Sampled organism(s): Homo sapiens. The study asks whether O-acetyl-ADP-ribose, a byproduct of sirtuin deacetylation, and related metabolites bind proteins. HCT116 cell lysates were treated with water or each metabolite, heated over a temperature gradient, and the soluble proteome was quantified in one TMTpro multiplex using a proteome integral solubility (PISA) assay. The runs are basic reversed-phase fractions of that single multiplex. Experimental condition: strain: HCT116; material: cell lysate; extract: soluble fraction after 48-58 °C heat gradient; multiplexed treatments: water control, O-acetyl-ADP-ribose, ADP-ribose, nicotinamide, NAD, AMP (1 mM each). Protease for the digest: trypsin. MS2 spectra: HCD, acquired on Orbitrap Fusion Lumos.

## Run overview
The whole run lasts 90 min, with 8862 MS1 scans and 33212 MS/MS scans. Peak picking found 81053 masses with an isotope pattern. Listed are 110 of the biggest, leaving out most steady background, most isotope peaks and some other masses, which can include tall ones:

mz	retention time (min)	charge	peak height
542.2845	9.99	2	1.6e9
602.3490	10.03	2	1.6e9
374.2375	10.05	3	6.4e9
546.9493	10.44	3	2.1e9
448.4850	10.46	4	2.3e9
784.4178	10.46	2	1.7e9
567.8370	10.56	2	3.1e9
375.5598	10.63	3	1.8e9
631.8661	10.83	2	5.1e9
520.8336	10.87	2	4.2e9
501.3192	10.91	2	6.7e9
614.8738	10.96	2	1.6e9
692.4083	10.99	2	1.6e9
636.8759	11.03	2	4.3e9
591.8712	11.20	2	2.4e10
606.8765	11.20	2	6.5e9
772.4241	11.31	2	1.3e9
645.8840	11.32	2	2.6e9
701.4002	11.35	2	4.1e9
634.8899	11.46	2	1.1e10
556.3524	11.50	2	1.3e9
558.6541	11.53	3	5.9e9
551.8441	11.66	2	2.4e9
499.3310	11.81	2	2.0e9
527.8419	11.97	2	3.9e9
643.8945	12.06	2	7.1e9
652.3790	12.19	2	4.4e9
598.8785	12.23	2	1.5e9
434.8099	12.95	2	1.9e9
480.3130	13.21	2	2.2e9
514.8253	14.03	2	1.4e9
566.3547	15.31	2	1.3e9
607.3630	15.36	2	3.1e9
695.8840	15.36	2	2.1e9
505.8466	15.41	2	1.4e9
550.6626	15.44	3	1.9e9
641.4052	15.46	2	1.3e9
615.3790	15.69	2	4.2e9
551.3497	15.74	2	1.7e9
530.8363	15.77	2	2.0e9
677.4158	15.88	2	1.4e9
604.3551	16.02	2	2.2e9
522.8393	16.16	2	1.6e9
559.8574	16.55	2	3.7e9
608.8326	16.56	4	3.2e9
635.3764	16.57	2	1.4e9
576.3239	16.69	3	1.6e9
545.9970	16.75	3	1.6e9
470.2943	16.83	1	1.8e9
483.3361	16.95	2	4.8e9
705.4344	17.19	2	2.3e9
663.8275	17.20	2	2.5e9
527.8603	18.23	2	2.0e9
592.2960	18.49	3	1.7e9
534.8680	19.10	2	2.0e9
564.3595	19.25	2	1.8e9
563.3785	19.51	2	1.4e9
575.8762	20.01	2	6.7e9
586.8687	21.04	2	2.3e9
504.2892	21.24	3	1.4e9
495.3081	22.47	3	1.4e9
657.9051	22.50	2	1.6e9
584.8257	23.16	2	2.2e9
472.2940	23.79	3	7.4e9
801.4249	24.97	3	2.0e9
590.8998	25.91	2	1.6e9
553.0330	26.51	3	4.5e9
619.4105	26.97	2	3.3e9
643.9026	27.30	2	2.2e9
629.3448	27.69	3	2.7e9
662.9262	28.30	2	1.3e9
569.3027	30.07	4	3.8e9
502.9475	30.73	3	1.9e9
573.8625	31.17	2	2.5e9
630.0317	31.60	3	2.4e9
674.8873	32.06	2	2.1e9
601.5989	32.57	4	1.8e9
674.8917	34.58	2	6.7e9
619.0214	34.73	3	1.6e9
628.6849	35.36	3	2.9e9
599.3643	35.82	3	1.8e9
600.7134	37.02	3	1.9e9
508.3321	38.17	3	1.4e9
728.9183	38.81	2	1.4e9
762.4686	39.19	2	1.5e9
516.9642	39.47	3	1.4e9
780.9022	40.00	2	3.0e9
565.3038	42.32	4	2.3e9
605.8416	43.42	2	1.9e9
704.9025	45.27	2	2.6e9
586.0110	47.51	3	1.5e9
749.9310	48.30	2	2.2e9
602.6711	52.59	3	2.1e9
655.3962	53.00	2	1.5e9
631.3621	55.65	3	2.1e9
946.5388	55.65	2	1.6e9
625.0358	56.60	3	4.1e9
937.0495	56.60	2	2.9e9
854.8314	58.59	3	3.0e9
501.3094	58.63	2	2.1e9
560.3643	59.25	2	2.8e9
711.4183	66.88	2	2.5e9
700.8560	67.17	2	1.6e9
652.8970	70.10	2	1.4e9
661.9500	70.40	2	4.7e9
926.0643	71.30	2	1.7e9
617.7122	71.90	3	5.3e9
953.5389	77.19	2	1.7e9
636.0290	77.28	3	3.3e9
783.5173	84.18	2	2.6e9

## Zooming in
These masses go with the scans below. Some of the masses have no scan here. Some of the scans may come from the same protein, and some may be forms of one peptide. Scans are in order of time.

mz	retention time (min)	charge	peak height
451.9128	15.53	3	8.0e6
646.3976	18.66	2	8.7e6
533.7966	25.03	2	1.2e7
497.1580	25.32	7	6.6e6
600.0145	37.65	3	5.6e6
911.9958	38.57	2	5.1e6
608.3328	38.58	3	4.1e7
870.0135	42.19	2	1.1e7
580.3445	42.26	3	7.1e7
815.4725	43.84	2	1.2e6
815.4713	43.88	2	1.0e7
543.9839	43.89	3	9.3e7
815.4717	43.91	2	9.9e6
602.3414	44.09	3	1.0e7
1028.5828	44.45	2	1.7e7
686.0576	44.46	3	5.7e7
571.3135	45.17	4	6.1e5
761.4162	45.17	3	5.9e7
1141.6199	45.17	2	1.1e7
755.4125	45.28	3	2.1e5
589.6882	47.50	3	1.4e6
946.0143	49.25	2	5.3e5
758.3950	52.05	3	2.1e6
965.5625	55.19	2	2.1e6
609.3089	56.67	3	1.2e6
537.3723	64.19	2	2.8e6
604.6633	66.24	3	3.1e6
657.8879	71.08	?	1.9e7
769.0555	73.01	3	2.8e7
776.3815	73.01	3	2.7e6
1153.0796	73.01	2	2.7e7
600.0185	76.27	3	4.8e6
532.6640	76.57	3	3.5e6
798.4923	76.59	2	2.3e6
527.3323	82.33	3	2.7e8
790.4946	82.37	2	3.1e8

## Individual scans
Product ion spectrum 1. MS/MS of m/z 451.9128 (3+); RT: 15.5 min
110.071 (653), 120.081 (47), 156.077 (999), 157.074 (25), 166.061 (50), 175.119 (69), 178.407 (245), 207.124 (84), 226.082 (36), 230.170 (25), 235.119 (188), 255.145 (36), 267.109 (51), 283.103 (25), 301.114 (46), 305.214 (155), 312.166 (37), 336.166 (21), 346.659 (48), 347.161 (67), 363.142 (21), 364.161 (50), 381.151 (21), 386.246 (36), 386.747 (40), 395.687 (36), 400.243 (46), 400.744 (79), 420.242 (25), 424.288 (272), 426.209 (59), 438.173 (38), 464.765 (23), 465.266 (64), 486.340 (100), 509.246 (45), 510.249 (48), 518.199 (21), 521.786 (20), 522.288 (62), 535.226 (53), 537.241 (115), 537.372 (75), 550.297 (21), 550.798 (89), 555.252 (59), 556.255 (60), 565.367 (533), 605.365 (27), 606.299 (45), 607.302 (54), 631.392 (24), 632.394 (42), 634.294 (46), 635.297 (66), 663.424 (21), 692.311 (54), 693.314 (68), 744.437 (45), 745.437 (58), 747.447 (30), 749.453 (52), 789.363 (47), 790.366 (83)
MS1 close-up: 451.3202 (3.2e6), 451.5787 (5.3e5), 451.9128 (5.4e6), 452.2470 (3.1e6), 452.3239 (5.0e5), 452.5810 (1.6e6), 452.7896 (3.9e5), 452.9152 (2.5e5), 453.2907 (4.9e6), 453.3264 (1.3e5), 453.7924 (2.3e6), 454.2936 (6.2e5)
First choice: [TMTpro]-FIPHENGVH [99%]
Peaks accounted for: 156.077: y1; 110.071: Imm-H; 565.367: b2; 424.288: a1; 235.119: PH internal; 305.214: intact tag; 537.241: y5-H2O; 207.124: PH-CO internal; 537.372: a2; 426.209: y4; 555.252: y5; 692.311: y6; 535.226: PHENG internal; 267.109: HE internal; 364.161: PHE internal; 346.659: y6++; 120.081: Imm-F; 789.363: y7; 301.114: ENG internal; 634.294: PHENGV internal; 400.243: b4++; 438.173: HENG internal; 312.166: y3; 255.145: y2; 283.103: ENG-H2O internal; 464.765: b5++; 550.297: b7++; 363.142: HEN-H2O internal; 381.151: HEN internal; 521.786: b6++

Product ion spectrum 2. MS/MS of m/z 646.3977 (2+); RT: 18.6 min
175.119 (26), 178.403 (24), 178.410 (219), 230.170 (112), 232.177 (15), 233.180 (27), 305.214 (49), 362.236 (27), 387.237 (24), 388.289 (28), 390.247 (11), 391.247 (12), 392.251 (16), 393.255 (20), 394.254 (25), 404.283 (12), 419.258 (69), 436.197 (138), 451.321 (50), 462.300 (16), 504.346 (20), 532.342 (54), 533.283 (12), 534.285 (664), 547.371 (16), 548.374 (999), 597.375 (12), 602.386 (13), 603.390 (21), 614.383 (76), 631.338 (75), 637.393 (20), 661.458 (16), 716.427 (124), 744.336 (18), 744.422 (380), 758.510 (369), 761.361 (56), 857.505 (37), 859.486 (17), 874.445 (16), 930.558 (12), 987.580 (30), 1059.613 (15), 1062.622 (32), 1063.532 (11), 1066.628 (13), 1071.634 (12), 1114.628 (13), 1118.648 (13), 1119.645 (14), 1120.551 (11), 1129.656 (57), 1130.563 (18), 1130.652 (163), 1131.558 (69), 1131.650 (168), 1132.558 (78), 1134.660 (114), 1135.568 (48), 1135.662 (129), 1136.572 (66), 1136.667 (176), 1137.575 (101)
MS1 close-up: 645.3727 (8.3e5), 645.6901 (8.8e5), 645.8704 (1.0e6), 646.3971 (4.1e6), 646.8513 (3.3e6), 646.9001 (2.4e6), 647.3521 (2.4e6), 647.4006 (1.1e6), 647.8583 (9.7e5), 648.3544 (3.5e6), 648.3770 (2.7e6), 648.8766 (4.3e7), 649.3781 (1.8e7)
First choice: [TMTpro]-GGDPIPK[TMTpro] [99%]
Peaks accounted for: 548.374: y2; 534.285: b3; 744.422: b5; 758.510: y4; 716.427: a5; 631.338: b4; 419.258: b2; 451.321: y1; 305.214: intact tag; 362.236: b1; 637.393: precursor-H2O++; 661.458: y3; 930.558: y6

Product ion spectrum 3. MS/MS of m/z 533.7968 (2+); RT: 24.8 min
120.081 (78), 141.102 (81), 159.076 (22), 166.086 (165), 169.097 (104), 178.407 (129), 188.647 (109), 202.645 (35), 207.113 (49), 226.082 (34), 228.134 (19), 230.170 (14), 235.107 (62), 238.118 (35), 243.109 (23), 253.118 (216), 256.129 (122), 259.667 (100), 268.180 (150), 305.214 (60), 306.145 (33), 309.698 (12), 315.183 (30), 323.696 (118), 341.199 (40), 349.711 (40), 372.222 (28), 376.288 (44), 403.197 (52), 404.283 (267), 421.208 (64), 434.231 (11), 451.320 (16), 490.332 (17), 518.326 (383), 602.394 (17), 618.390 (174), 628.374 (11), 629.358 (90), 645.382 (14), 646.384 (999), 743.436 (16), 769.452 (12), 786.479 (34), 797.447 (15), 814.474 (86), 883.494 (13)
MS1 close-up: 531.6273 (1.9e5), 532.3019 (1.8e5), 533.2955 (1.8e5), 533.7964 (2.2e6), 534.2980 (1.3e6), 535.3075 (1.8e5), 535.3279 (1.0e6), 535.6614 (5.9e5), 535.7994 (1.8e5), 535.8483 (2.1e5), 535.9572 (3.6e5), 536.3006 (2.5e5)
First choice: [TMTpro]-VNQPASF [99%]
Peaks accounted for: 646.384: b3; 518.326: b2; 404.283: b1; 253.118: y2; 618.390: a3; 166.086: y1; 256.129: PAS internal; 169.097: PA internal; 629.358: b3-NH3; 814.474: b5; 141.102: PA-CO internal; 120.081: Imm-F; 421.208: y4; 235.107: y2-H2O; 305.214: intact tag; 403.197: y4-H2O; 376.288: a1; 238.118: PAS-H2O internal; 786.479: a5; 306.145: y3-H2O; 243.109: NQ internal; 159.076: AS internal; 490.332: a2; 743.436: b4; 797.447: b5-NH3; 883.494: b6-H2O; 628.374: b3-H2O

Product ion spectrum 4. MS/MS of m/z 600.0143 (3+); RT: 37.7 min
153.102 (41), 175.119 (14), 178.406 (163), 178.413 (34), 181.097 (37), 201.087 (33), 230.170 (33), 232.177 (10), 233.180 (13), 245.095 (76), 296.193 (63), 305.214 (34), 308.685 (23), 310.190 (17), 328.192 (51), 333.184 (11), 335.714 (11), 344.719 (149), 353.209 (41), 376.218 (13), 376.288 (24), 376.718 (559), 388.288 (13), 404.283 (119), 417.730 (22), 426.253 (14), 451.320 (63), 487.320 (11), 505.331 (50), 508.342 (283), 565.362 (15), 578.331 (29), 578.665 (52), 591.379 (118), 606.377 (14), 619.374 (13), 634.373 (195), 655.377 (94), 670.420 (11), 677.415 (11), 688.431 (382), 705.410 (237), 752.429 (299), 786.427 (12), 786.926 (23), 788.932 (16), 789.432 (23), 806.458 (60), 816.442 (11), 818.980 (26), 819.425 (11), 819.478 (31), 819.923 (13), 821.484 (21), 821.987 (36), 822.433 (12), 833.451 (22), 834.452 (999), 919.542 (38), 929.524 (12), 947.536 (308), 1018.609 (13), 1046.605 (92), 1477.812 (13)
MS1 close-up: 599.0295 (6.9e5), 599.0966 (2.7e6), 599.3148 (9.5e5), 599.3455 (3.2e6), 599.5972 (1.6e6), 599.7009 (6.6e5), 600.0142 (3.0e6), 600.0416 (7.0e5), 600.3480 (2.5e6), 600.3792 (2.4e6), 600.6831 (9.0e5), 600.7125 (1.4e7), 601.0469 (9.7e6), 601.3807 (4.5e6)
First choice: [TMTpro]-VTEAEIVPM[Oxidation]GK[TMTpro] [99%]
Peaks accounted for: 834.452: b5; 376.718: y4++; 688.431: y4-CH4SO; 947.536: b6; 752.429: y4; 508.342: y2; 705.410: b4; 634.373: b3; 344.719: y4-CH4SO++; 404.283: b1; 591.379: y3-CH4SO; 655.377: y3; 1046.605: b7; 245.095: PM[Oxidation] internal; 451.320: y1; 296.193: y3-CH4SO++; 806.458: a5; 328.192: y3++; 505.331: b2; 919.542: a6; 305.214: intact tag; 201.087: EA internal; 376.288: a1; 606.377: a3; 426.253: y5++; 1018.609: a7; 929.524: b6-H2O; 816.442: b5-H2O; 487.320: b2-H2O; 677.415: a4

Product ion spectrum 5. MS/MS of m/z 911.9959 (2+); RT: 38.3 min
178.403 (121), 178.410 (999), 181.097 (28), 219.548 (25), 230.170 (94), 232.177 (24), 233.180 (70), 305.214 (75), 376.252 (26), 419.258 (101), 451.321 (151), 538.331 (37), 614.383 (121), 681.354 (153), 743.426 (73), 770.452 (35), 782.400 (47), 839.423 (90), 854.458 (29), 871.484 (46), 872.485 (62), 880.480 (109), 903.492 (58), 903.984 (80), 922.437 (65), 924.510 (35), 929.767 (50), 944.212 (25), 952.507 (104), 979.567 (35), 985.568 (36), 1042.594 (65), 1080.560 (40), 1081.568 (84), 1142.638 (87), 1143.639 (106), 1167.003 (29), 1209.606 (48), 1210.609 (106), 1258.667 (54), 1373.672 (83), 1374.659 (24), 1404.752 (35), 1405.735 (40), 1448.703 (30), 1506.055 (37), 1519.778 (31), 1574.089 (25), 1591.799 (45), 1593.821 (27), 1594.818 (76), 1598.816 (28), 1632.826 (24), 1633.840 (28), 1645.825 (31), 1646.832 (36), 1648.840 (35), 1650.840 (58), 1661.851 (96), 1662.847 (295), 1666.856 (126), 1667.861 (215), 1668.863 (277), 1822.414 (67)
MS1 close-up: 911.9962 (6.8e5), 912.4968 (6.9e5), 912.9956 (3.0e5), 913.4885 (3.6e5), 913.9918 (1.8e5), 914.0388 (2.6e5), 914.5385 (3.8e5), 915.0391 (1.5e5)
First choice: [TMTpro]-NFDTGLQEYK[TMTpro] [99%]
Peaks accounted for: 681.354: b3; 451.321: y1; 614.383: y2; 1143.639: y7 13C; 952.507: b6; 419.258: b1; 839.423: b5; 1142.638: y7; 305.214: intact tag; 743.426: y3; 1209.606: b8; 782.400: b4; 871.484: y4; 1080.560: b7; 538.331: a2; 924.510: a6; 854.458: y4-NH3

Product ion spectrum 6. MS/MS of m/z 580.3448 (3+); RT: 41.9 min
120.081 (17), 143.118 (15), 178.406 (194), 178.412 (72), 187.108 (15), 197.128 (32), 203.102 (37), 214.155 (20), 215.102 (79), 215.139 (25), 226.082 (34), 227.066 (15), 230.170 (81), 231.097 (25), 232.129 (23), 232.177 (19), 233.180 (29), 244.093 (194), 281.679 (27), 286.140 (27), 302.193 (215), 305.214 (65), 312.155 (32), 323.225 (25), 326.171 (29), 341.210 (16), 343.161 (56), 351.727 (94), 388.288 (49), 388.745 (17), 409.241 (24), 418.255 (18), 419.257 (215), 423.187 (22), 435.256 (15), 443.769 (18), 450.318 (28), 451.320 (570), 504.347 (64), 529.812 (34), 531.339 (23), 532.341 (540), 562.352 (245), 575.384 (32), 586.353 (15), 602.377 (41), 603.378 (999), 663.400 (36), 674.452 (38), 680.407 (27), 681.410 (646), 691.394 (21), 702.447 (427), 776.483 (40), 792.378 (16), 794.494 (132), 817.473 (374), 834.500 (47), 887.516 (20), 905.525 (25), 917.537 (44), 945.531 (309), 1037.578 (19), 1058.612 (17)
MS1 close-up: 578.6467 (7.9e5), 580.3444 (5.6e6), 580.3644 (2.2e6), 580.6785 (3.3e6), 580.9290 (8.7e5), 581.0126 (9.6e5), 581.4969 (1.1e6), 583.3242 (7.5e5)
First choice: [TMTpro]-NIAVDQLTEK[TMTpro] [99%]
Peaks accounted for: 603.378: b3; 681.410: y3; 451.320: y1; 532.341: b2; 702.447: b4; 817.473: b5; 945.531: b6; 562.352: y2-H2O; 419.257: b1; 244.093: DQ internal; 794.494: y4; 215.102: VD internal; 305.214: intact tag; 504.347: a2; 343.161: VDQ internal; 917.537: a6; 776.483: y4-H2O; 674.452: a4; 203.102: TE-CO internal; 663.400: y3-H2O; 197.128: LT-H2O internal; 575.384: a3; 286.140: AVD internal; 281.679: y2-H2O++; 905.525: y5-NH3; 231.097: TE internal; 215.139: LT internal; 1037.578: y6; 1058.612: b7; 388.745: y4-H2O++; 341.210: y3++; 586.353: b3-NH3; 187.108: VD-CO internal

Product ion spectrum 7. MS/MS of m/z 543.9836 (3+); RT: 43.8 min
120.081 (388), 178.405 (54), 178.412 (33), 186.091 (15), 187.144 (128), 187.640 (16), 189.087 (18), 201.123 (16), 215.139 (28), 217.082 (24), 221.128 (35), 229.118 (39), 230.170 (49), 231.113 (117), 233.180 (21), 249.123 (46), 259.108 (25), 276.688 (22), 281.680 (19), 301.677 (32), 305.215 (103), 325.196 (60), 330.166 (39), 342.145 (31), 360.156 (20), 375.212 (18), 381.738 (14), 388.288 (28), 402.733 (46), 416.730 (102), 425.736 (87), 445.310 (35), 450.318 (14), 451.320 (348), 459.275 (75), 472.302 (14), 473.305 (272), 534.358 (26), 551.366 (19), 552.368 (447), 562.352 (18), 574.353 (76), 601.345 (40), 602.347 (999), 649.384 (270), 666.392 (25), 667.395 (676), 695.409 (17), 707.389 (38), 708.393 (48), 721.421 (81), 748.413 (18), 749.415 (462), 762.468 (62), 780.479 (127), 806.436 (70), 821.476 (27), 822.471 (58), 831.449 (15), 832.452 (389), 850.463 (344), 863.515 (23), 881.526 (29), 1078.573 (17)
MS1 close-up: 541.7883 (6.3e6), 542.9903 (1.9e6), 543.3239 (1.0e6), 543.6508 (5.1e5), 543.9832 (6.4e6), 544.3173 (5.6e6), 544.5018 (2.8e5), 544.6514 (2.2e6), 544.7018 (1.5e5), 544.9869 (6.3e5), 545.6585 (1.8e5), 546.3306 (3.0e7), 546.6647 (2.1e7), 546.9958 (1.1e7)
First choice: [TMTpro]-PAEFTIDTK[TMTpro] [99%]
Peaks accounted for: 602.347: b3; 667.395: y3; 749.415: b4; 552.368: y2; 832.452: b5-H2O; 120.081: Imm-F; 451.320: y1; 850.463: b5; 473.305: b2; 649.384: y3-H2O; 187.144: TI-CO internal; 780.479: y4; 231.113: FT-H2O internal; 305.215: intact tag; 721.421: a4; 574.353: a3; 762.468: y4-H2O; 325.196: y3-H2O++; 822.471: a5; 249.123: FT internal; 229.118: ID internal; 330.166: TID internal; 445.310: a2; 221.128: FT-CO internal; 881.526: y5; 215.139: TI internal; 534.358: y2-H2O; 217.082: DT internal; 863.515: y5-H2O; 276.688: y2++; 189.087: DT-CO internal; 1078.573: b7; 201.123: ID-CO internal; 381.738: y4-H2O++

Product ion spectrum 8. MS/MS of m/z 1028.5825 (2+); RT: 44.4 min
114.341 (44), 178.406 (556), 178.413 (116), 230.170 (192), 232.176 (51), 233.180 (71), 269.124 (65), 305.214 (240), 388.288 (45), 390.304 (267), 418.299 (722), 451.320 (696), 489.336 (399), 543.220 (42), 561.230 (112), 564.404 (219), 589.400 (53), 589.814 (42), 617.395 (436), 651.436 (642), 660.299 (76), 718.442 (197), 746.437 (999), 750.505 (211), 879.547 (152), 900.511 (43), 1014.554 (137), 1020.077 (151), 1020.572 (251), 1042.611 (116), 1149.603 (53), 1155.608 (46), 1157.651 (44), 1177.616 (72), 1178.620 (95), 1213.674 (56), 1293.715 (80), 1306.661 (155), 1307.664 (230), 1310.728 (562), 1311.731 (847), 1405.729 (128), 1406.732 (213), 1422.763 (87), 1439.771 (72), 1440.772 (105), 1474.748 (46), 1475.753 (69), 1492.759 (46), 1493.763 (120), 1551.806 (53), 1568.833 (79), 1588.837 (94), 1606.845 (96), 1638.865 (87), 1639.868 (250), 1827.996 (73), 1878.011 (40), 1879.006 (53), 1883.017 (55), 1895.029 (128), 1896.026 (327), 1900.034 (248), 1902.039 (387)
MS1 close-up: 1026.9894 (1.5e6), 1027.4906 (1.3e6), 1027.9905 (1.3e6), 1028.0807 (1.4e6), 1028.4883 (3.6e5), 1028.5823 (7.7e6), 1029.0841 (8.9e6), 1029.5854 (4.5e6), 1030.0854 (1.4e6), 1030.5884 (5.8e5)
First choice: [TMTpro]-IAQEPGNYEVSIK[TMTpro] [99%]
Peaks accounted for: 746.437: b4; 1311.731: y9 13C; 418.299: b1; 451.320: y1; 651.436: y3; 1310.728: y9; 617.395: b3; 489.336: b2; 390.304: a1; 1020.572: precursor-NH3++ 13C; 305.214: intact tag; 1307.664: b9 13C; 564.404: y2; 1406.732: b10 13C; 750.505: y4; 718.442: a4; 1306.661: b9; 879.547: y5; 1020.077: precursor-NH3++; 1014.554: b7; 1405.729: b10; 1042.611: y6; 561.230: PGNYE internal; 1440.772: y10 13C; 1178.620: b8 13C; 1638.865: y12; 660.299: PGNYEV internal; 1177.616: b8; 1439.771: y10; 1475.753: b11-H2O 13C; 269.124: PGN internal; 1213.674: y8; 589.400: a3; 1474.748: b11-H2O; 1492.759: b11; 900.511: b6

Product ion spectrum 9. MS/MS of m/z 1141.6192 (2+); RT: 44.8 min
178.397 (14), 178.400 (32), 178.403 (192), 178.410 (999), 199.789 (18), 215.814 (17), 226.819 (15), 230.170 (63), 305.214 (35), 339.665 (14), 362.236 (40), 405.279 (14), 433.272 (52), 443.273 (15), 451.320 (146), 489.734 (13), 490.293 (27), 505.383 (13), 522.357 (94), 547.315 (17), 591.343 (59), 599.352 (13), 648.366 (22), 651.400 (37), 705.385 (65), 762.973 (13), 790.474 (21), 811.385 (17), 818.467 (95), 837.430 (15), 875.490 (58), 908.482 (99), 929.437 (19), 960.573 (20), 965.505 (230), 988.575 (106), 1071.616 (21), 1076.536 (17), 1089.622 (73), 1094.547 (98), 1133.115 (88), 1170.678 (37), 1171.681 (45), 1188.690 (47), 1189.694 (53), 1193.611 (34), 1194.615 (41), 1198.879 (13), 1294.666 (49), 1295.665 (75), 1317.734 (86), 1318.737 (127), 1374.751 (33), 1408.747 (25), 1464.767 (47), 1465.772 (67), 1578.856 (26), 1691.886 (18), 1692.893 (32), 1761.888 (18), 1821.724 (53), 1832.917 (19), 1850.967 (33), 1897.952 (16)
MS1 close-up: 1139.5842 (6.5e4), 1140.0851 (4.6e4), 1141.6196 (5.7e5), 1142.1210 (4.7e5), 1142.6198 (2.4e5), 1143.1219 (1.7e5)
First choice: [TMTpro]-GAGTGGLGLTVEGPC[Carbamidomethyl]EAK[TMTpro] [99%]
Peaks accounted for: 965.505: y6; 451.320: y1; 1318.737: b12 13C; 988.575: b9; 908.482: y5; 1094.547: y7; 818.467: b7; 522.357: y2; 1133.115: precursor-NH3++; 1317.734: b12; 1295.665: y9 13C; 1089.622: b10; 1465.772: y11 13C; 705.385: b6; 591.343: b4; 875.490: b8; 1189.694: b11 13C; 433.272: b2; 1294.666: y9; 1188.690: b11; 1464.767: y11; 1171.681: b11-H2O 13C; 1194.615: y8 13C; 362.236: b1; 1170.678: b11-H2O; 651.400: y3; 305.214: intact tag; 1193.611: y8; 1374.751: b13; 1692.893: y14 13C; 490.293: b3; 648.366: b5; 1071.616: b10-H2O; 790.474: a7; 960.573: a9; 1691.886: y14; 1076.536: y7-H2O; 405.279: a2

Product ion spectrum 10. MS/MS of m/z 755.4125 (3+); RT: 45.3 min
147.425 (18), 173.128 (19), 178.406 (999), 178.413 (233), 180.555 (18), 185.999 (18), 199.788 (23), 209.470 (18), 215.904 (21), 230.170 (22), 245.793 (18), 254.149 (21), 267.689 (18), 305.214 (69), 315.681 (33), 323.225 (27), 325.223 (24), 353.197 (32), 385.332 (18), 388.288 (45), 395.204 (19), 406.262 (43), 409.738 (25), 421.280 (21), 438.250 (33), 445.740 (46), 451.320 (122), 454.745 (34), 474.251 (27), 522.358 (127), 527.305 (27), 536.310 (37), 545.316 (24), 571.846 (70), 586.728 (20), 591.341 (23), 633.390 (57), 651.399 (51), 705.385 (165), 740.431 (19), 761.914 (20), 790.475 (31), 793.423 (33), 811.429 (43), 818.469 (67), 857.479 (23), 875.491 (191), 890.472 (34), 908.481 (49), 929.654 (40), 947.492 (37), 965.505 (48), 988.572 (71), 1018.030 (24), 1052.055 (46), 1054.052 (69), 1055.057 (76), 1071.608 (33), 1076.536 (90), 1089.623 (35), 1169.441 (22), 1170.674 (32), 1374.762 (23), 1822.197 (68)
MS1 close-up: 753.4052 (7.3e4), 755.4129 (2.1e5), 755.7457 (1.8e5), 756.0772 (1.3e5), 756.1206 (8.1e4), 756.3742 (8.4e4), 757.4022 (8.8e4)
First choice: none found

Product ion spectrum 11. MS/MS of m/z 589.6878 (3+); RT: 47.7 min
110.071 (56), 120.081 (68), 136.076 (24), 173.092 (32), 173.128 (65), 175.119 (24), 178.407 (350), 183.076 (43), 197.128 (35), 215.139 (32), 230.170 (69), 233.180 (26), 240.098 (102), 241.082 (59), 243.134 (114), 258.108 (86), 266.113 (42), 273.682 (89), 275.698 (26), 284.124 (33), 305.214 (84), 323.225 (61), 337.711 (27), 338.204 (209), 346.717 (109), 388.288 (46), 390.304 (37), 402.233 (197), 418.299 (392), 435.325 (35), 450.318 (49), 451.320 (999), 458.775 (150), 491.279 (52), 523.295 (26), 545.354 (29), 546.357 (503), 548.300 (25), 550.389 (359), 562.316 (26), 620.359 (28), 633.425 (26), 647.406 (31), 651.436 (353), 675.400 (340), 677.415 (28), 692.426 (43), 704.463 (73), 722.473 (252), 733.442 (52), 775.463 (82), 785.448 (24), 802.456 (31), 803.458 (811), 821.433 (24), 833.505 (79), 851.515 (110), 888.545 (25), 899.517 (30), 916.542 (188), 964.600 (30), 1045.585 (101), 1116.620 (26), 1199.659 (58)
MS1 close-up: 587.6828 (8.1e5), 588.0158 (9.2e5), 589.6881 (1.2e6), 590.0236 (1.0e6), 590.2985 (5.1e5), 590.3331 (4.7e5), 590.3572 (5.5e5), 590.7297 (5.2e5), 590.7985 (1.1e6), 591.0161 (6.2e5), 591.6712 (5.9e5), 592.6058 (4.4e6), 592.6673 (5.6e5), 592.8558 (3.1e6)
First choice: [TMTpro]-LQEQLEATVK[TMTpro] [99%]
Peaks accounted for: 451.320: y1; 803.458: b4; 546.357: b2; 418.299: b1; 550.389: y2; 651.436: y3; 675.400: b3; 722.473: y4; 916.542: b5; 243.134: LE internal; 851.515: y5; 240.098: QE-H2O internal; 1045.585: b6; 258.108: QE internal; 305.214: intact tag; 775.463: a4; 833.505: y5-H2O; 704.463: y4-H2O; 1199.659: b8-H2O; 390.304: a1; 215.139: LE-CO internal; 173.092: AT internal; 647.406: a3; 899.517: b5-NH3; 964.600: y6; 633.425: y3-H2O; 275.698: y2++; 1116.620: b7; 888.545: a5; 785.448: b4-H2O

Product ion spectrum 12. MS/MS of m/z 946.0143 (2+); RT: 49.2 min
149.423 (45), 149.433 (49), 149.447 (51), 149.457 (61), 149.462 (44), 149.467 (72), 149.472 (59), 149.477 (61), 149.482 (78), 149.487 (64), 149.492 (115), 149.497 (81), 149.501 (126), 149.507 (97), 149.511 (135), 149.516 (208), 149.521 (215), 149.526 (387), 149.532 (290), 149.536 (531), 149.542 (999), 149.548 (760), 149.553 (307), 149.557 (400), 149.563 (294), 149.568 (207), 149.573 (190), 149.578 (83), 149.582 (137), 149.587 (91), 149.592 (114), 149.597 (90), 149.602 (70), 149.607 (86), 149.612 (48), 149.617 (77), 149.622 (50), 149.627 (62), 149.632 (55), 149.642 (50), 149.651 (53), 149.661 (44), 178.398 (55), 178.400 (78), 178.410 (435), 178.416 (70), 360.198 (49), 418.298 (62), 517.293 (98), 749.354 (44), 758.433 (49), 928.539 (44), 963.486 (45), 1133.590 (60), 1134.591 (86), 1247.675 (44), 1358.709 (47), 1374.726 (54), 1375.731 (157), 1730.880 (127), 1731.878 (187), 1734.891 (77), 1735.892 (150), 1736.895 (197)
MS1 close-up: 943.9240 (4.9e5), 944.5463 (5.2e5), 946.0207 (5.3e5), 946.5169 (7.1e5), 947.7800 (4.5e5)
First choice: [TMTpro]-PDQIGIITPYEGQR [55%]
Peaks accounted for: 517.293: b2; 1133.590: y10; 1374.726: y12; 360.198: y3; 758.433: b4; 963.486: y8; 749.354: y6; 928.539: b6

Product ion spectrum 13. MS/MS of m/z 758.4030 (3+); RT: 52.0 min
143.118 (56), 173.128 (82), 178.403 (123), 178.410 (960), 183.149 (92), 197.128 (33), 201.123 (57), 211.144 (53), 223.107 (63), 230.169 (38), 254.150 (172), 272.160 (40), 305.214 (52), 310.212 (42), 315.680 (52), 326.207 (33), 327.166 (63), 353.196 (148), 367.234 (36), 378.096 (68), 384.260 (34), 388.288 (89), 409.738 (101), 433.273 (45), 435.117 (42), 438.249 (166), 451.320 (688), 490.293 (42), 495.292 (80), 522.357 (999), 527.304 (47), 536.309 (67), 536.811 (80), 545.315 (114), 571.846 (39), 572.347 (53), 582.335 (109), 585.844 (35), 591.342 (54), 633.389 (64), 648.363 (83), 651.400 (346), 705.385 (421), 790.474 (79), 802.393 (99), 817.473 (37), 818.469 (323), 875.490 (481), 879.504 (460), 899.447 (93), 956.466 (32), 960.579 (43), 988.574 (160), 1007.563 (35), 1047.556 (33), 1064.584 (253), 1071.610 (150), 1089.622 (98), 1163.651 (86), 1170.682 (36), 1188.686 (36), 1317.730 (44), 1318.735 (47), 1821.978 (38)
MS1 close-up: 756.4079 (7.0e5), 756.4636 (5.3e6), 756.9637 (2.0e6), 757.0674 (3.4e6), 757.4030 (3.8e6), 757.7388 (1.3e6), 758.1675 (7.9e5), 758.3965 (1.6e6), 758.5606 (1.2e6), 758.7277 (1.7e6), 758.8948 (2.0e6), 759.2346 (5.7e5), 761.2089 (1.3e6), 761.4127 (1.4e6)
Against scan 9, the neutral mass is about 9.04 Da lighter. The peaks in common include that scan's b8, b9, b10, b11, b12, y1, y2 and y3. Shifted by that mass: that scan's y5 to 899.447, y6 to 956.466.
First choice: [TMTpro]-GAGTGGLGLTVEGPC[Trioxidation]EAK[TMTpro] [90%]
Peaks accounted for: 522.357: y2; 451.320: y1; 875.490: b8; 705.385: b6; 651.400: y3; 818.469: b7; 254.150: GLT-H2O internal; 988.574: b9; 1071.610: b10-H2O; 802.393: y4; 1089.622: b10; 899.447: y5; 648.363: b5; 173.128: TV-CO internal; 790.474: a7; 378.096: PC[Trioxidation]E internal; 633.389: y3-H2O; 201.123: TV internal; 591.342: b4; 305.214: intact tag; 1318.735: b12 13C; 433.273: b2; 1317.730: b12; 960.579: a9; 490.293: b3; 435.117: EGPC[Trioxidation] internal; 272.160: GLT internal; 1170.682: b11-H2O; 1188.686: b11; 326.207: y3++; 956.466: y6

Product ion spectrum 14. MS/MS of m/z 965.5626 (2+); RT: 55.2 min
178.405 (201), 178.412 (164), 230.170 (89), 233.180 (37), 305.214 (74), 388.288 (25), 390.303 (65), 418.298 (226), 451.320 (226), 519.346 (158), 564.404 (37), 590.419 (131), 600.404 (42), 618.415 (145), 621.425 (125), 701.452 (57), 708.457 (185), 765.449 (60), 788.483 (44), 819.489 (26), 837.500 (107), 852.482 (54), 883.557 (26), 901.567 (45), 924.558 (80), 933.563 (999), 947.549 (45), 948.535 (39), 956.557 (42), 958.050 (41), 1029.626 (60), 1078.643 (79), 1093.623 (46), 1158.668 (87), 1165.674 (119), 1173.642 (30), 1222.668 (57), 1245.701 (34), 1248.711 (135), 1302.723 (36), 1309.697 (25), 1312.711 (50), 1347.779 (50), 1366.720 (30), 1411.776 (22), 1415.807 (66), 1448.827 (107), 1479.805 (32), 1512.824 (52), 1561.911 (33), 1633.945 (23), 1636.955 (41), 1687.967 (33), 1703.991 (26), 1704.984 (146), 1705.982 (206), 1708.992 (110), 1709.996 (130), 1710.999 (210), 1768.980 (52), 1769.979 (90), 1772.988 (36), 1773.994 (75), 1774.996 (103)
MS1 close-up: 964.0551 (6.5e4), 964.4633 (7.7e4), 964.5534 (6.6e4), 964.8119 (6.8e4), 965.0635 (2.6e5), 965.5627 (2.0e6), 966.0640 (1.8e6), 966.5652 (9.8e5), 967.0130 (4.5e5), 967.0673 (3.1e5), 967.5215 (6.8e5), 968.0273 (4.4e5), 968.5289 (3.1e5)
First choice: [TMTpro]-LTVM[Oxidation]SLQESGLK[TMTpro] [99%]
Peaks accounted for: 933.563: precursor-CH4SO++; 451.320: y1; 418.298: b1; 708.457: y4; 519.346: b2; 618.415: b3; 1248.711: y9-CH4SO; 590.419: a3; 621.425: y3; 1165.674: y8; 1448.827: y11-CH4SO; 837.500: y5; 1158.668: b8-CH4SO; 1078.643: y7; 305.214: intact tag; 1415.807: b11-CH4SO; 390.303: a1; 765.449: b4; 1029.626: b7-CH4SO; 701.452: b4-CH4SO; 1222.668: b8; 852.482: b5; 1512.824: y11; 1347.779: y10-CH4SO; 1312.711: y9; 1093.623: b7; 901.567: b6-CH4SO; 947.549: b6-H2O; 788.483: b5-CH4SO; 600.404: b3-H2O; 956.557: precursor-H2O++; 948.535: y6-NH3; 564.404: y2; 1302.723: b10-CH4SO; 1245.701: b9-CH4SO; 1479.805: b11; 1366.720: b10; 819.489: y5-H2O; 1309.697: b9; 1411.776: y10

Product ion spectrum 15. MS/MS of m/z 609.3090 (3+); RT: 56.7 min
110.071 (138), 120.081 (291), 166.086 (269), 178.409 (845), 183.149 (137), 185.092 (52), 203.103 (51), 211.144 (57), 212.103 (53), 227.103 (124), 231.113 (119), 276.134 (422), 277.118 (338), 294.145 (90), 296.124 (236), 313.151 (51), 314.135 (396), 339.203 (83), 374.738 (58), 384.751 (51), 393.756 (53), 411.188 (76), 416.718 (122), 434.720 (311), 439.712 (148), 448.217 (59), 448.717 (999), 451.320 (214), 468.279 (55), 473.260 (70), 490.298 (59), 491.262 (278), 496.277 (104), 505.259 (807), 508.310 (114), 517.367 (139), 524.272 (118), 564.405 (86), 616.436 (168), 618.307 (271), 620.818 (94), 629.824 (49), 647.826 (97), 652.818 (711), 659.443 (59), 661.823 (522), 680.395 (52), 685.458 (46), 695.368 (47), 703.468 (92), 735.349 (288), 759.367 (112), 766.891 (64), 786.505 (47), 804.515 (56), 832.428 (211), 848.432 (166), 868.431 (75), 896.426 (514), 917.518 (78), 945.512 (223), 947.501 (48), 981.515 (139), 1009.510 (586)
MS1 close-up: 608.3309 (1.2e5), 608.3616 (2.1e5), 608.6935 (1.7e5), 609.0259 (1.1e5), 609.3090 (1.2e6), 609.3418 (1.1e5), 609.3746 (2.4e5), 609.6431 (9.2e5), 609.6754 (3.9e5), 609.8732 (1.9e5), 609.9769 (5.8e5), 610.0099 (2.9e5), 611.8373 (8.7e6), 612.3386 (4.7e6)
First choice: [TMTpro]-YM[Oxidation]GSHIPESPLQF [99%]
Peaks accounted for: 448.717: b5++; 505.259: b6++; 652.818: b9-H2O++; 1009.510: b6; 661.823: b9++; 896.426: b5; 276.134: y2-H2O; 314.135: PES internal; 277.118: y2-NH3; 120.081: Imm-F; 618.307: b8++; 166.086: y1; 296.124: PES-H2O internal; 945.512: b6-CH4SO; 832.428: b5-CH4SO; 439.712: b5-H2O++; 981.515: a6; 110.071: Imm-H; 183.149: IP-CO internal; 227.103: PE internal; 524.272: PESPL internal; 759.367: b4; 294.145: y2; 339.203: PLQ internal; 411.188: PESP internal; 868.431: a5; 766.891: b11++; 211.144: IP internal; 468.279: b1; 185.092: SP internal; 695.368: b4-CH4SO

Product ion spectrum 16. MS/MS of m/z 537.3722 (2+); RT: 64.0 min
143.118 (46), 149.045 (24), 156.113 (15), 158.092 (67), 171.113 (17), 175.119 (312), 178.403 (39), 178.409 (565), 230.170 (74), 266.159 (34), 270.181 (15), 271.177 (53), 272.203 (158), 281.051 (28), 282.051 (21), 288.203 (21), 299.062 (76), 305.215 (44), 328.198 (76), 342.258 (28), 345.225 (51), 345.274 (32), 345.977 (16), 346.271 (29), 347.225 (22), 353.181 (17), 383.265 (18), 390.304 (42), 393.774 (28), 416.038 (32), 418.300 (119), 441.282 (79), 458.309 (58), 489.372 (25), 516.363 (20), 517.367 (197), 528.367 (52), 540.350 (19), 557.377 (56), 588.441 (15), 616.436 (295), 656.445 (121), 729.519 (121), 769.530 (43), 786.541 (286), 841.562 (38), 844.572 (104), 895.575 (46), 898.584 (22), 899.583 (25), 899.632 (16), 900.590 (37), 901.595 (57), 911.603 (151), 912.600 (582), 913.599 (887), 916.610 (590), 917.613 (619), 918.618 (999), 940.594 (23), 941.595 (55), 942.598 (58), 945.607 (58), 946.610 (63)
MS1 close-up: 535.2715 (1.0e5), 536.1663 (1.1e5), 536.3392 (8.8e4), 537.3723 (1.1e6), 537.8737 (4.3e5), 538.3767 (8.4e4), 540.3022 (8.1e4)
First choice: [TMTpro]-LVVLGIR [99%]
Peaks accounted for: 175.119: y1; 616.436: b3; 786.541: b5; 517.367: b2; 729.519: b4; 656.445: y6; 418.300: b1; 441.282: y4-NH3; 328.198: y3-NH3; 158.092: y1-NH3; 458.309: y4; 557.377: y5; 271.177: y2-NH3; 528.367: precursor-H2O++; 345.225: y3; 305.215: intact tag; 390.304: a1; 489.372: a2; 288.203: y2; 540.350: y5-NH3; 383.265: VLGI internal; 899.632: b6; 588.441: a3; 270.181: VLG internal

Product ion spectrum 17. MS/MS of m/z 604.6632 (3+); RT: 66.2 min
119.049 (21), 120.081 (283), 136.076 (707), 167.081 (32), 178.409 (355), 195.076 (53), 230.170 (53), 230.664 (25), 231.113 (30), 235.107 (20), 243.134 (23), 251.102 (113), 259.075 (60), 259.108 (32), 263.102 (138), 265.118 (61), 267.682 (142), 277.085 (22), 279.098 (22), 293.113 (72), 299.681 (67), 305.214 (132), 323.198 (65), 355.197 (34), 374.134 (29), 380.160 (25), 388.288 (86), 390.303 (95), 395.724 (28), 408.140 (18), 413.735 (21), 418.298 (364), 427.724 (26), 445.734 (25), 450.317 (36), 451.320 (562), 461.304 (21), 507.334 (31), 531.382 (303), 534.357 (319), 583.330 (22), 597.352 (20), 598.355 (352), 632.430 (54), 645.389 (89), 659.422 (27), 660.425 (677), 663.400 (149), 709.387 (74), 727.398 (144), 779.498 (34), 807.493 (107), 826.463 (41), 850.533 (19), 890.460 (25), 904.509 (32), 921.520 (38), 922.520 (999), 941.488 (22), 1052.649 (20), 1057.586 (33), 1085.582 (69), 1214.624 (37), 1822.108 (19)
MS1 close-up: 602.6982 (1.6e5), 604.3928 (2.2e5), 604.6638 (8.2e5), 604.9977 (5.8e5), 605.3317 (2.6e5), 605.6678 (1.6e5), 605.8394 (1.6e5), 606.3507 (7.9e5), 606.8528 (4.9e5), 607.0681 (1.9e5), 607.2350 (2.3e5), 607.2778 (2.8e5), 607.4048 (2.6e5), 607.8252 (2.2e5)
First choice: [TMTpro]-ILEFDYEM[Oxidation]K[TMTpro] [99%]
Peaks accounted for: 922.520: b5; 136.076: Imm-Y; 660.425: b3; 451.320: y1; 418.298: b1; 598.355: y2; 534.357: y2-CH4SO; 531.382: b2; 120.081: Imm-F; 663.400: y3-CH4SO; 727.398: y3; 267.682: y2-CH4SO++; 263.102: FD internal; 305.214: intact tag; 251.102: DY-CO internal; 807.493: b4; 390.303: a1; 709.387: y3-H2O; 293.113: YE internal; 1085.582: b6; 299.681: y2++; 265.118: YE-CO internal; 259.075: EM[Oxidation]-H2O internal; 632.430: a3; 826.463: y4-CH4SO; 1214.624: b7; 779.498: a4; 355.197: y3-H2O++; 1057.586: a6; 904.509: b5-H2O; 445.734: y4++; 890.460: y4; 243.134: LE internal; 583.330: precursor-CH4SO+++; 277.085: EM[Oxidation] internal; 279.098: DY internal; 941.488: y5-CH4SO; 413.735: y4-CH4SO++; 235.107: FD-CO internal; 408.140: DYE internal

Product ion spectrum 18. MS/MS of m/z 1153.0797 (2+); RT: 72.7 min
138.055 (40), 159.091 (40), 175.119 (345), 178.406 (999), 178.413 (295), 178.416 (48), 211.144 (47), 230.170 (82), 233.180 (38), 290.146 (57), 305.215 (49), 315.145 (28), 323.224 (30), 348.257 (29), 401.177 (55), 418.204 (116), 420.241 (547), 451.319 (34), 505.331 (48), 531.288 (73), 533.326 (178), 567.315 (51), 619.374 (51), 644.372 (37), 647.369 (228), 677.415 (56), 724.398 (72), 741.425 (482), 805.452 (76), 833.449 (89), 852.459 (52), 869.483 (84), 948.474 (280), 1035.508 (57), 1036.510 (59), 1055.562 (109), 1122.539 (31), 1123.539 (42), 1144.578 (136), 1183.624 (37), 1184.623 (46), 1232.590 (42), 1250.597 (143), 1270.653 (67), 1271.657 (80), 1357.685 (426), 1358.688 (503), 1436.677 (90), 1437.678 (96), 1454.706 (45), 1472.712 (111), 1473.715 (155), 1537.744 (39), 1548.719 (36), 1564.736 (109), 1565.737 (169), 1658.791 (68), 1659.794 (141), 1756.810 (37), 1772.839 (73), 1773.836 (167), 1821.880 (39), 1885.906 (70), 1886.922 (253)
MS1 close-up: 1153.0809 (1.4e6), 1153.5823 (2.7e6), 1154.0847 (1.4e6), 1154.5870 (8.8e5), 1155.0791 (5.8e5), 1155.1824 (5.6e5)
First choice: [TMTpro]-DINWDSSQWQPLIQDR [99%]
Peaks accounted for: 420.241: b1; 1358.688: y11 13C; 741.425: y6; 1357.685: y11; 175.119: y1; 948.474: b5; 647.369: b3; 533.326: b2; 1565.737: b10 13C; 1473.715: y12 13C; 1250.597: b8; 418.204: y3; 1472.712: y12; 1055.562: y8; 1564.736: b10; 1437.678: b9 13C; 1436.677: b9; 833.449: b4; 869.483: y7; 1271.657: y10 13C; 805.452: a4; 531.288: y4; 1772.839: y14; 724.398: y6-NH3; 1885.906: y15; 1658.791: y13; 1270.653: y10; 1036.510: b6 13C; 1035.508: b6; 290.146: y2; 401.177: y3-NH3; 852.459: y7-NH3; 567.315: PLIQD internal; 619.374: a3; 305.215: intact tag; 505.331: a2; 211.144: PL internal; 1184.623: y9 13C; 1454.706: y12-H2O; 1123.539: b7 13C; 1232.590: b8-H2O; 159.091: Imm-W; 1183.624: y9; 644.372: y5; 1122.539: b7; 315.145: QW internal

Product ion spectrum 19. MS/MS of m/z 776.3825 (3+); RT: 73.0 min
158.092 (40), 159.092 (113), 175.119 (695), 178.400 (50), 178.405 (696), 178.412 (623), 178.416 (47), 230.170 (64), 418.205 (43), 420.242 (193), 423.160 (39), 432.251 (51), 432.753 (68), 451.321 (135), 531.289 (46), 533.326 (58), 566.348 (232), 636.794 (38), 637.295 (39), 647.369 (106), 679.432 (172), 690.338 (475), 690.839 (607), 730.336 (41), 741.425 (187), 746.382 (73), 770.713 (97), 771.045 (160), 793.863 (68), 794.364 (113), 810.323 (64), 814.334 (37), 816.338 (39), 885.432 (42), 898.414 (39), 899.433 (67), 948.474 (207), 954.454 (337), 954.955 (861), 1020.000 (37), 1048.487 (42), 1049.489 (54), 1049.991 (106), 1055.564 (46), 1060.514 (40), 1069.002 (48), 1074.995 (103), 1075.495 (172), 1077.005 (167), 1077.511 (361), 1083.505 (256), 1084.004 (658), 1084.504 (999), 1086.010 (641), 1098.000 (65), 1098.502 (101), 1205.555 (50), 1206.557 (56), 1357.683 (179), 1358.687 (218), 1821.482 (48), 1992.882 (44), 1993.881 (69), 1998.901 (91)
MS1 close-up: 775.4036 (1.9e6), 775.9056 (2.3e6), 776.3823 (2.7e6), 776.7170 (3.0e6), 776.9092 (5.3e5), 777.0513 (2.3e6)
Compared with scan 18, this peptide measures about 21.98 Da heavier. Recurring here: that scan's b2, b3, y1, y3, y4, y6, y8 and y11.
First choice: [TMTpro]-DINWDSSQWQPLIQDR with a sodium ion in place of a proton (+21.982 Da); the site is not settled [90%]
Peaks accounted for: 175.119: y1; 954.454: y15++; 1358.687: y11 13C; 420.242: b1; 741.425: y6; 1357.683: y11; 771.045: precursor-NH3+++ 13C; 159.092: Imm-W; 647.369: b3; 770.713: precursor-NH3+++; 533.326: b2; 1055.564: y8; 531.289: y4; 418.205: y3; 158.092: y1-NH3

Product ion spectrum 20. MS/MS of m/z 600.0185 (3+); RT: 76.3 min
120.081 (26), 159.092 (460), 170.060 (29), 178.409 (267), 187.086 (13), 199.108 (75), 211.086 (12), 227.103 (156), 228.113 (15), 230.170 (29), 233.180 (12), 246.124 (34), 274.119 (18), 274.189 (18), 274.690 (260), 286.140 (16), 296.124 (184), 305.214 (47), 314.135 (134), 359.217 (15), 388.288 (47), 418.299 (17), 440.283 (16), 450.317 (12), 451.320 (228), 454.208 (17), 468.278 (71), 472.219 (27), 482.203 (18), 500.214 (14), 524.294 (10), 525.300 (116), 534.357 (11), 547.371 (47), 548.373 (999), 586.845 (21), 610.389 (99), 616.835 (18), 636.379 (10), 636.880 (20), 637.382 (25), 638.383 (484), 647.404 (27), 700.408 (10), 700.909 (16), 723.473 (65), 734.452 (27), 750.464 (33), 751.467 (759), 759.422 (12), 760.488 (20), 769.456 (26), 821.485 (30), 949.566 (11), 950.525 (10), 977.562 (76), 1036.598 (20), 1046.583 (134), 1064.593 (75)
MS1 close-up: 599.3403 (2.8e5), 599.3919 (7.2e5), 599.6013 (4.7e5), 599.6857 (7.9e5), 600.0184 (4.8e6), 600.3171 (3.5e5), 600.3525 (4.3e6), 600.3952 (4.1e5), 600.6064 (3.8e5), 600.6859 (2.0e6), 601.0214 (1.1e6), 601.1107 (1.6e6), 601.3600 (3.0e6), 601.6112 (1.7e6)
First choice: [TMTpro]-YGLLPESWPK[TMTpro] [99%]
Peaks accounted for: 548.373: y2; 751.467: b4; 638.383: b3; 159.092: Imm-W; 274.690: y2++; 451.320: y1; 296.124: PES-H2O internal; 227.103: PE internal; 1046.583: b7-H2O; 314.135: PES internal; 525.300: b2; 610.389: a3; 977.562: b6; 1064.593: b7; 199.108: PE-CO internal; 468.278: b1; 723.473: a4; 305.214: intact tag; 246.124: SW-CO internal; 821.485: y4; 734.452: y3; 637.382: y8++; 1036.598: a7; 274.119: SW internal; 440.283: a1; 359.217: y3-NH3++; 500.214: PESW internal; 949.566: a6; 524.294: y6++; 950.525: y5

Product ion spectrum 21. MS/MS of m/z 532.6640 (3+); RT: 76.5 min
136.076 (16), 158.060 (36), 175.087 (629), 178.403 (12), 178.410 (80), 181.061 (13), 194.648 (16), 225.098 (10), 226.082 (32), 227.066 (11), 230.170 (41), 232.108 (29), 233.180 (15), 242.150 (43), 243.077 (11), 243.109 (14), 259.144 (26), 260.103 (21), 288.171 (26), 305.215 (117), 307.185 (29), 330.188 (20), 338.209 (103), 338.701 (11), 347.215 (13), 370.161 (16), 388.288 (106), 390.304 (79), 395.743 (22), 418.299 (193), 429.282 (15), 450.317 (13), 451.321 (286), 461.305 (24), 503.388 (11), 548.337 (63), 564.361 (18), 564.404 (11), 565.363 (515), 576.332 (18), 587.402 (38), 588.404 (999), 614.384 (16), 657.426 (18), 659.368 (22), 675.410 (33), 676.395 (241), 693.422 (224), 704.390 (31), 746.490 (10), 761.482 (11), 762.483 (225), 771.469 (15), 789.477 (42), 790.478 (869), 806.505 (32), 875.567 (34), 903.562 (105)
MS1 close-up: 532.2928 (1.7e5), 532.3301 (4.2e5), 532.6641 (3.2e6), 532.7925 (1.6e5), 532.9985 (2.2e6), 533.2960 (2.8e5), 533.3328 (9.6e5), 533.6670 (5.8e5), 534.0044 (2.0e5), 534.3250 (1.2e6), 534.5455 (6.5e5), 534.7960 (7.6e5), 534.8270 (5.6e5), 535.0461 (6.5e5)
First choice: [TMTpro]-LLGW[Oxidation]IQNK[TMTpro] [90%]
Peaks accounted for: 588.404: b3; 790.478: b4; 565.363: y2; 451.321: y1; 676.395: y3-NH3; 762.483: a4; 693.422: y3; 418.299: b1; 305.215: intact tag; 903.562: b5; 390.304: a1; 548.337: y2-NH3; 242.150: IQ internal; 789.477: y4-NH3; 875.567: a5; 675.410: y3-H2O; 806.505: y4; 232.108: GW[Oxidation]-CO internal; 260.103: GW[Oxidation] internal; 243.109: QN internal; 347.215: y3++; 503.388: a2; 338.701: y3-NH3++

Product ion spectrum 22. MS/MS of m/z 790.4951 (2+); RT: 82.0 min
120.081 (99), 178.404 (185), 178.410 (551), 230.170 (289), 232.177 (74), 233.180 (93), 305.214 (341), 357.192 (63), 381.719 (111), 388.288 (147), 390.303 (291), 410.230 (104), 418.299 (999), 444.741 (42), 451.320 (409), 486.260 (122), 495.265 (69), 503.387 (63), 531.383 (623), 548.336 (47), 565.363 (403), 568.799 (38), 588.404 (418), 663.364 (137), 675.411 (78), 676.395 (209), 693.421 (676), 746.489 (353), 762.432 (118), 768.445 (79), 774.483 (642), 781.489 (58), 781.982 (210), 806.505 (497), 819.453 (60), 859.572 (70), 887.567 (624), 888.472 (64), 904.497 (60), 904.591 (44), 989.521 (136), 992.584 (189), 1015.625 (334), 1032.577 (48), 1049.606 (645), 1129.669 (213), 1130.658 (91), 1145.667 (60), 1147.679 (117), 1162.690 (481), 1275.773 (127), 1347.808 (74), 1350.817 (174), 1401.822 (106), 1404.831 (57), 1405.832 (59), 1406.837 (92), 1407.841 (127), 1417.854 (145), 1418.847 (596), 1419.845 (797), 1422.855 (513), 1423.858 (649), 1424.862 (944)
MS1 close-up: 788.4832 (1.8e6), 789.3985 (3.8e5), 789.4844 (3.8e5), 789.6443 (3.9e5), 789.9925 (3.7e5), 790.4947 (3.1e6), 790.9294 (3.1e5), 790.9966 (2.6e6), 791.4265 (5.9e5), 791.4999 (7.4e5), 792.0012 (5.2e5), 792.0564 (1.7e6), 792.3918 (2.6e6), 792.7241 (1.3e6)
Relative to scan 21, the neutral mass is about 15.99 Da lighter. Recurring here: that scan's b1, b3, y1, y2, y3 and y4. Moved by the same mass: that scan's b4 to 774.483, b5 to 887.567.
First choice: [TMTpro]-LLGWIQNK[TMTpro] [99%]
Peaks accounted for: 418.299: b1; 693.421: y3; 1049.606: y6; 774.483: b4; 887.567: b5; 531.383: b2; 806.505: y4; 1162.690: y7; 588.404: b3; 451.320: y1; 565.363: y2; 746.489: a4; 305.214: intact tag; 1015.625: b6; 390.303: a1; 1129.669: b7; 781.982: precursor-NH3++; 676.395: y3-NH3; 992.584: y5; 675.411: y3-H2O; 859.572: a5; 503.387: a2; 357.192: LGW internal; 1145.667: y7-NH3; 781.489: precursor-H2O++; 1032.577: y6-NH3; 548.336: y2-NH3

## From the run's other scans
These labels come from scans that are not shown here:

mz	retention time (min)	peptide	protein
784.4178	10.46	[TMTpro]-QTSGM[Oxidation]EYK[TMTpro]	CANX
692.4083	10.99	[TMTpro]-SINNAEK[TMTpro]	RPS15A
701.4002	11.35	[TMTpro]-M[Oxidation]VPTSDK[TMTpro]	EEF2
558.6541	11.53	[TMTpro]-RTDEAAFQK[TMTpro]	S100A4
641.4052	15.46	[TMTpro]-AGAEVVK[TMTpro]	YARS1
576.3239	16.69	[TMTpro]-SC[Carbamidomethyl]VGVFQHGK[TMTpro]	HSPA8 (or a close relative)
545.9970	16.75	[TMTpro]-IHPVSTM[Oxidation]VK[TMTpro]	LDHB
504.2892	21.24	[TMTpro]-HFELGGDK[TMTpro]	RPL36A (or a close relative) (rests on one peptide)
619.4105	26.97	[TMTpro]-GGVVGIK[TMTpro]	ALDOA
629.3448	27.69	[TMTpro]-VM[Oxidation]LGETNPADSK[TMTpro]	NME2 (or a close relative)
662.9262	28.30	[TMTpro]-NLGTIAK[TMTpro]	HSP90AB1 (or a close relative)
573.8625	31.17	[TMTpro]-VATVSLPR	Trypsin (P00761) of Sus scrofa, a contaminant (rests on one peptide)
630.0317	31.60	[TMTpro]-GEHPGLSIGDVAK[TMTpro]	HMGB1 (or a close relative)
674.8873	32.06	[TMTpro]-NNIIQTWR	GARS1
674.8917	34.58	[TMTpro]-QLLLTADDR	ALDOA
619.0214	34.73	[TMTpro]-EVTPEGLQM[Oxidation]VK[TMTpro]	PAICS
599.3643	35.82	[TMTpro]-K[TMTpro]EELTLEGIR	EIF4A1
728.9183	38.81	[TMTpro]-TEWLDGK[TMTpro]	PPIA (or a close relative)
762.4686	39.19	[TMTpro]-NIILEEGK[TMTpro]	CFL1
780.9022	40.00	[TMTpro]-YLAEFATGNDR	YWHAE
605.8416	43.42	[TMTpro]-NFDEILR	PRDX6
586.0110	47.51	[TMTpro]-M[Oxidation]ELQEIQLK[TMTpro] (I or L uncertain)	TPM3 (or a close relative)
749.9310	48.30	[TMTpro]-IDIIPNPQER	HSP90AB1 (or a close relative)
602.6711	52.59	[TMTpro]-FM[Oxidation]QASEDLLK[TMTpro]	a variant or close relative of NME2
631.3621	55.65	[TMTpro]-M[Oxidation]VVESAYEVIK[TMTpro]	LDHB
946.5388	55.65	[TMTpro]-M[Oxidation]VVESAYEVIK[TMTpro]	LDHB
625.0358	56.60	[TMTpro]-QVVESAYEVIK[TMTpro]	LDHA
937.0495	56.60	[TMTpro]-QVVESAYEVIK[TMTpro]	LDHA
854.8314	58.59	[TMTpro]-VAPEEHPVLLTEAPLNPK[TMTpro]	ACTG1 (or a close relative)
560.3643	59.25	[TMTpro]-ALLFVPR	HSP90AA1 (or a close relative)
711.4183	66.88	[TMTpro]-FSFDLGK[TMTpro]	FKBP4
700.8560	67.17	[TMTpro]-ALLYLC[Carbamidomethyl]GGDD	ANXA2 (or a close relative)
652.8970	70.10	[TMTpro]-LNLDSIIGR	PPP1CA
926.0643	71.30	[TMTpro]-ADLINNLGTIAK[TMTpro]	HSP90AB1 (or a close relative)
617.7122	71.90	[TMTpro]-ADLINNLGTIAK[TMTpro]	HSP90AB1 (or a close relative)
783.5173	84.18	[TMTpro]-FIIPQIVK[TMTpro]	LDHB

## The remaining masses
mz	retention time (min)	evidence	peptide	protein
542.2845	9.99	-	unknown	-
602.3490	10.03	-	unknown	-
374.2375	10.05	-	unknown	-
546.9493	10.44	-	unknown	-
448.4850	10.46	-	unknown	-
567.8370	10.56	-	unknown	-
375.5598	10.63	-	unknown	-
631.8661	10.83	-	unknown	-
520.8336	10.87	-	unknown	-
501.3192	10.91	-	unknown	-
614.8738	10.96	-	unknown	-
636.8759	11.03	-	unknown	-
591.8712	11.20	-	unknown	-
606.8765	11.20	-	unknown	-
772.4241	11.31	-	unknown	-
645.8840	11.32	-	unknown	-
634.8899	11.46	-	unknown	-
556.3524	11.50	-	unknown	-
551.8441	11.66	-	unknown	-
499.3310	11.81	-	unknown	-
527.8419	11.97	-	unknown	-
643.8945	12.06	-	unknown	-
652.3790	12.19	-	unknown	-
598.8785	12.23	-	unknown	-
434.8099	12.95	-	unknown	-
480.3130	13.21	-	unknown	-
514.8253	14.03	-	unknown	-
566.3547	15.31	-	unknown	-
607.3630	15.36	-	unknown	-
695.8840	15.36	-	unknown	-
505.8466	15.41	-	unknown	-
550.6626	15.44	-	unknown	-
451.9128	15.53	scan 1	[TMTpro]-FIPHENGVH	FLNB (or a close relative)
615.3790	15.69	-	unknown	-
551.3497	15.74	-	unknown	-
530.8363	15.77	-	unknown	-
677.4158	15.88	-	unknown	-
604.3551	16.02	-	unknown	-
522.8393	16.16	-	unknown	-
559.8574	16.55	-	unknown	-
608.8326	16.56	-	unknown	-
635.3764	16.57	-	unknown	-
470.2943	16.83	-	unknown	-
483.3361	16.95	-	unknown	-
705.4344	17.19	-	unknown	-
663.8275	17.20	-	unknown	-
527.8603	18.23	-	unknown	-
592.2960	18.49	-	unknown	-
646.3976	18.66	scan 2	[TMTpro]-GGDPIPK[TMTpro]	FLNB (or a close relative)
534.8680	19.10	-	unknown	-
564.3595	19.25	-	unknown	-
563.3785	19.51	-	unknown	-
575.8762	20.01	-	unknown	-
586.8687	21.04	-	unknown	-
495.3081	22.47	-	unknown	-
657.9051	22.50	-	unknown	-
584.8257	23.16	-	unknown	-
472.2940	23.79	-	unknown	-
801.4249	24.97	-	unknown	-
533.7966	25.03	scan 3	[TMTpro]-VNQPASF	FLNB (or a close relative)
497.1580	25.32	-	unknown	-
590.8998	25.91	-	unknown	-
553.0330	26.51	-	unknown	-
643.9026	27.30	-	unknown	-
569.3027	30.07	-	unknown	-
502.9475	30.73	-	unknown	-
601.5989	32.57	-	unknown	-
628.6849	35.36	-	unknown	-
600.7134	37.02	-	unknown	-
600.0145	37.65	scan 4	[TMTpro]-VTEAEIVPM[Oxidation]GK[TMTpro]	FLNB
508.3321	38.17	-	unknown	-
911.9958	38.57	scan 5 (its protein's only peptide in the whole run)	[TMTpro]-NFDTGLQEYK[TMTpro]	OCLN (rests on one peptide)
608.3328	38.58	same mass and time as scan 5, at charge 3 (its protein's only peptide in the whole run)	[TMTpro]-NFDTGLQEYK[TMTpro]	OCLN (rests on one peptide)
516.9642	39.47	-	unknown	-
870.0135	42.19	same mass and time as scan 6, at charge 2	[TMTpro]-NIAVDQLTEK[TMTpro]	UPF1
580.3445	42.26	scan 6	[TMTpro]-NIAVDQLTEK[TMTpro]	UPF1
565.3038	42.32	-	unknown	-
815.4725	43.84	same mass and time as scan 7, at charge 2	[TMTpro]-PAEFTIDTK[TMTpro]	FLNB
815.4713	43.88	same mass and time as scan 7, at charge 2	[TMTpro]-PAEFTIDTK[TMTpro]	FLNB
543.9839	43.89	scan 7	[TMTpro]-PAEFTIDTK[TMTpro]	FLNB
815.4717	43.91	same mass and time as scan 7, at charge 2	[TMTpro]-PAEFTIDTK[TMTpro]	FLNB
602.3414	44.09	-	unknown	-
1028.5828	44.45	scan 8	[TMTpro]-IAQEPGNYEVSIK[TMTpro]	FLNB
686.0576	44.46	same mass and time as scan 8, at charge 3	[TMTpro]-IAQEPGNYEVSIK[TMTpro]	FLNB
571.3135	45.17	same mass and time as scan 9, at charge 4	[TMTpro]-GAGTGGLGLTVEGPC[Carbamidomethyl]EAK[TMTpro]	FLNB (or a close relative)
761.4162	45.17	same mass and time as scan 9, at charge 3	[TMTpro]-GAGTGGLGLTVEGPC[Carbamidomethyl]EAK[TMTpro]	FLNB (or a close relative)
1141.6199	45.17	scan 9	[TMTpro]-GAGTGGLGLTVEGPC[Carbamidomethyl]EAK[TMTpro]	FLNB (or a close relative)
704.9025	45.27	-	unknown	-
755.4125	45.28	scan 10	unknown	-
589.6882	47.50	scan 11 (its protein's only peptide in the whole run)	[TMTpro]-LQEQLEATVK[TMTpro]	SASS6 (rests on one peptide)
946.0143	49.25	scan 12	[TMTpro]-PDQIGIITPYEGQR (uncertain)	UPF1, if the peptide is right
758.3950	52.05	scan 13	[TMTpro]-GAGTGGLGLTVEGPC[Trioxidation]EAK[TMTpro]	FLNB (or a close relative)
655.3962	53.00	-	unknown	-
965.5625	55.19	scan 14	[TMTpro]-LTVM[Oxidation]SLQESGLK[TMTpro]	FLNB
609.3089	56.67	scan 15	[TMTpro]-YM[Oxidation]GSHIPESPLQF	FLNB
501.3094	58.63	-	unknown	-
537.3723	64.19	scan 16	[TMTpro]-LVVLGIR	UPF1
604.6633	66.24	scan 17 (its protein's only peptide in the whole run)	[TMTpro]-ILEFDYEM[Oxidation]K[TMTpro]	DSCC1 (rests on one peptide)
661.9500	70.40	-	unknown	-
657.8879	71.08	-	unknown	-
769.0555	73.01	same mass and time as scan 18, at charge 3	[TMTpro]-DINWDSSQWQPLIQDR	UPF1
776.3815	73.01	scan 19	[TMTpro]-DINWDSSQWQPLIQDR, carrying a sodium ion in place of a proton (+21.982 Da) at an undetermined site	UPF1
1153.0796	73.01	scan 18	[TMTpro]-DINWDSSQWQPLIQDR	UPF1
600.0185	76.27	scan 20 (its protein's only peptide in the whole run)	[TMTpro]-YGLLPESWPK[TMTpro]	ZBTB10 (rests on one peptide)
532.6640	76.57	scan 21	[TMTpro]-LLGW[Oxidation]IQNK[TMTpro]	FLNB (or a close relative)
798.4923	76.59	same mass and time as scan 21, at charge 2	[TMTpro]-LLGW[Oxidation]IQNK[TMTpro]	FLNB (or a close relative)
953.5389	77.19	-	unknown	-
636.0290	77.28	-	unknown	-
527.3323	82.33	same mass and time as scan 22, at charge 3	[TMTpro]-LLGWIQNK[TMTpro]	FLNB (or a close relative)
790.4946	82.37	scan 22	[TMTpro]-LLGWIQNK[TMTpro]	FLNB (or a close relative)

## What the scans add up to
- Scans 1, 2, 3, 4, 7, 8, 9, 13, 14, 15, 21 and 22: 10 peptides of Filamin-B (FLNB, O75369). These scans cover residues 145-152, 925-931, 1058-1084, 1802-1814, 2140-2150, 2253-2265, 2290-2308 and 2347-2355 of its 2602 residues. 5 of the peptides could also come from a close relative.
- Scans 6, 16, 18 and 19: 3 peptides of Regulator of nonsense transcripts 1 (UPF1, Q92900). These scans cover residues 221-236, 535-544 and 699-705 of its 1129 residues. Scan 12 may belong here too.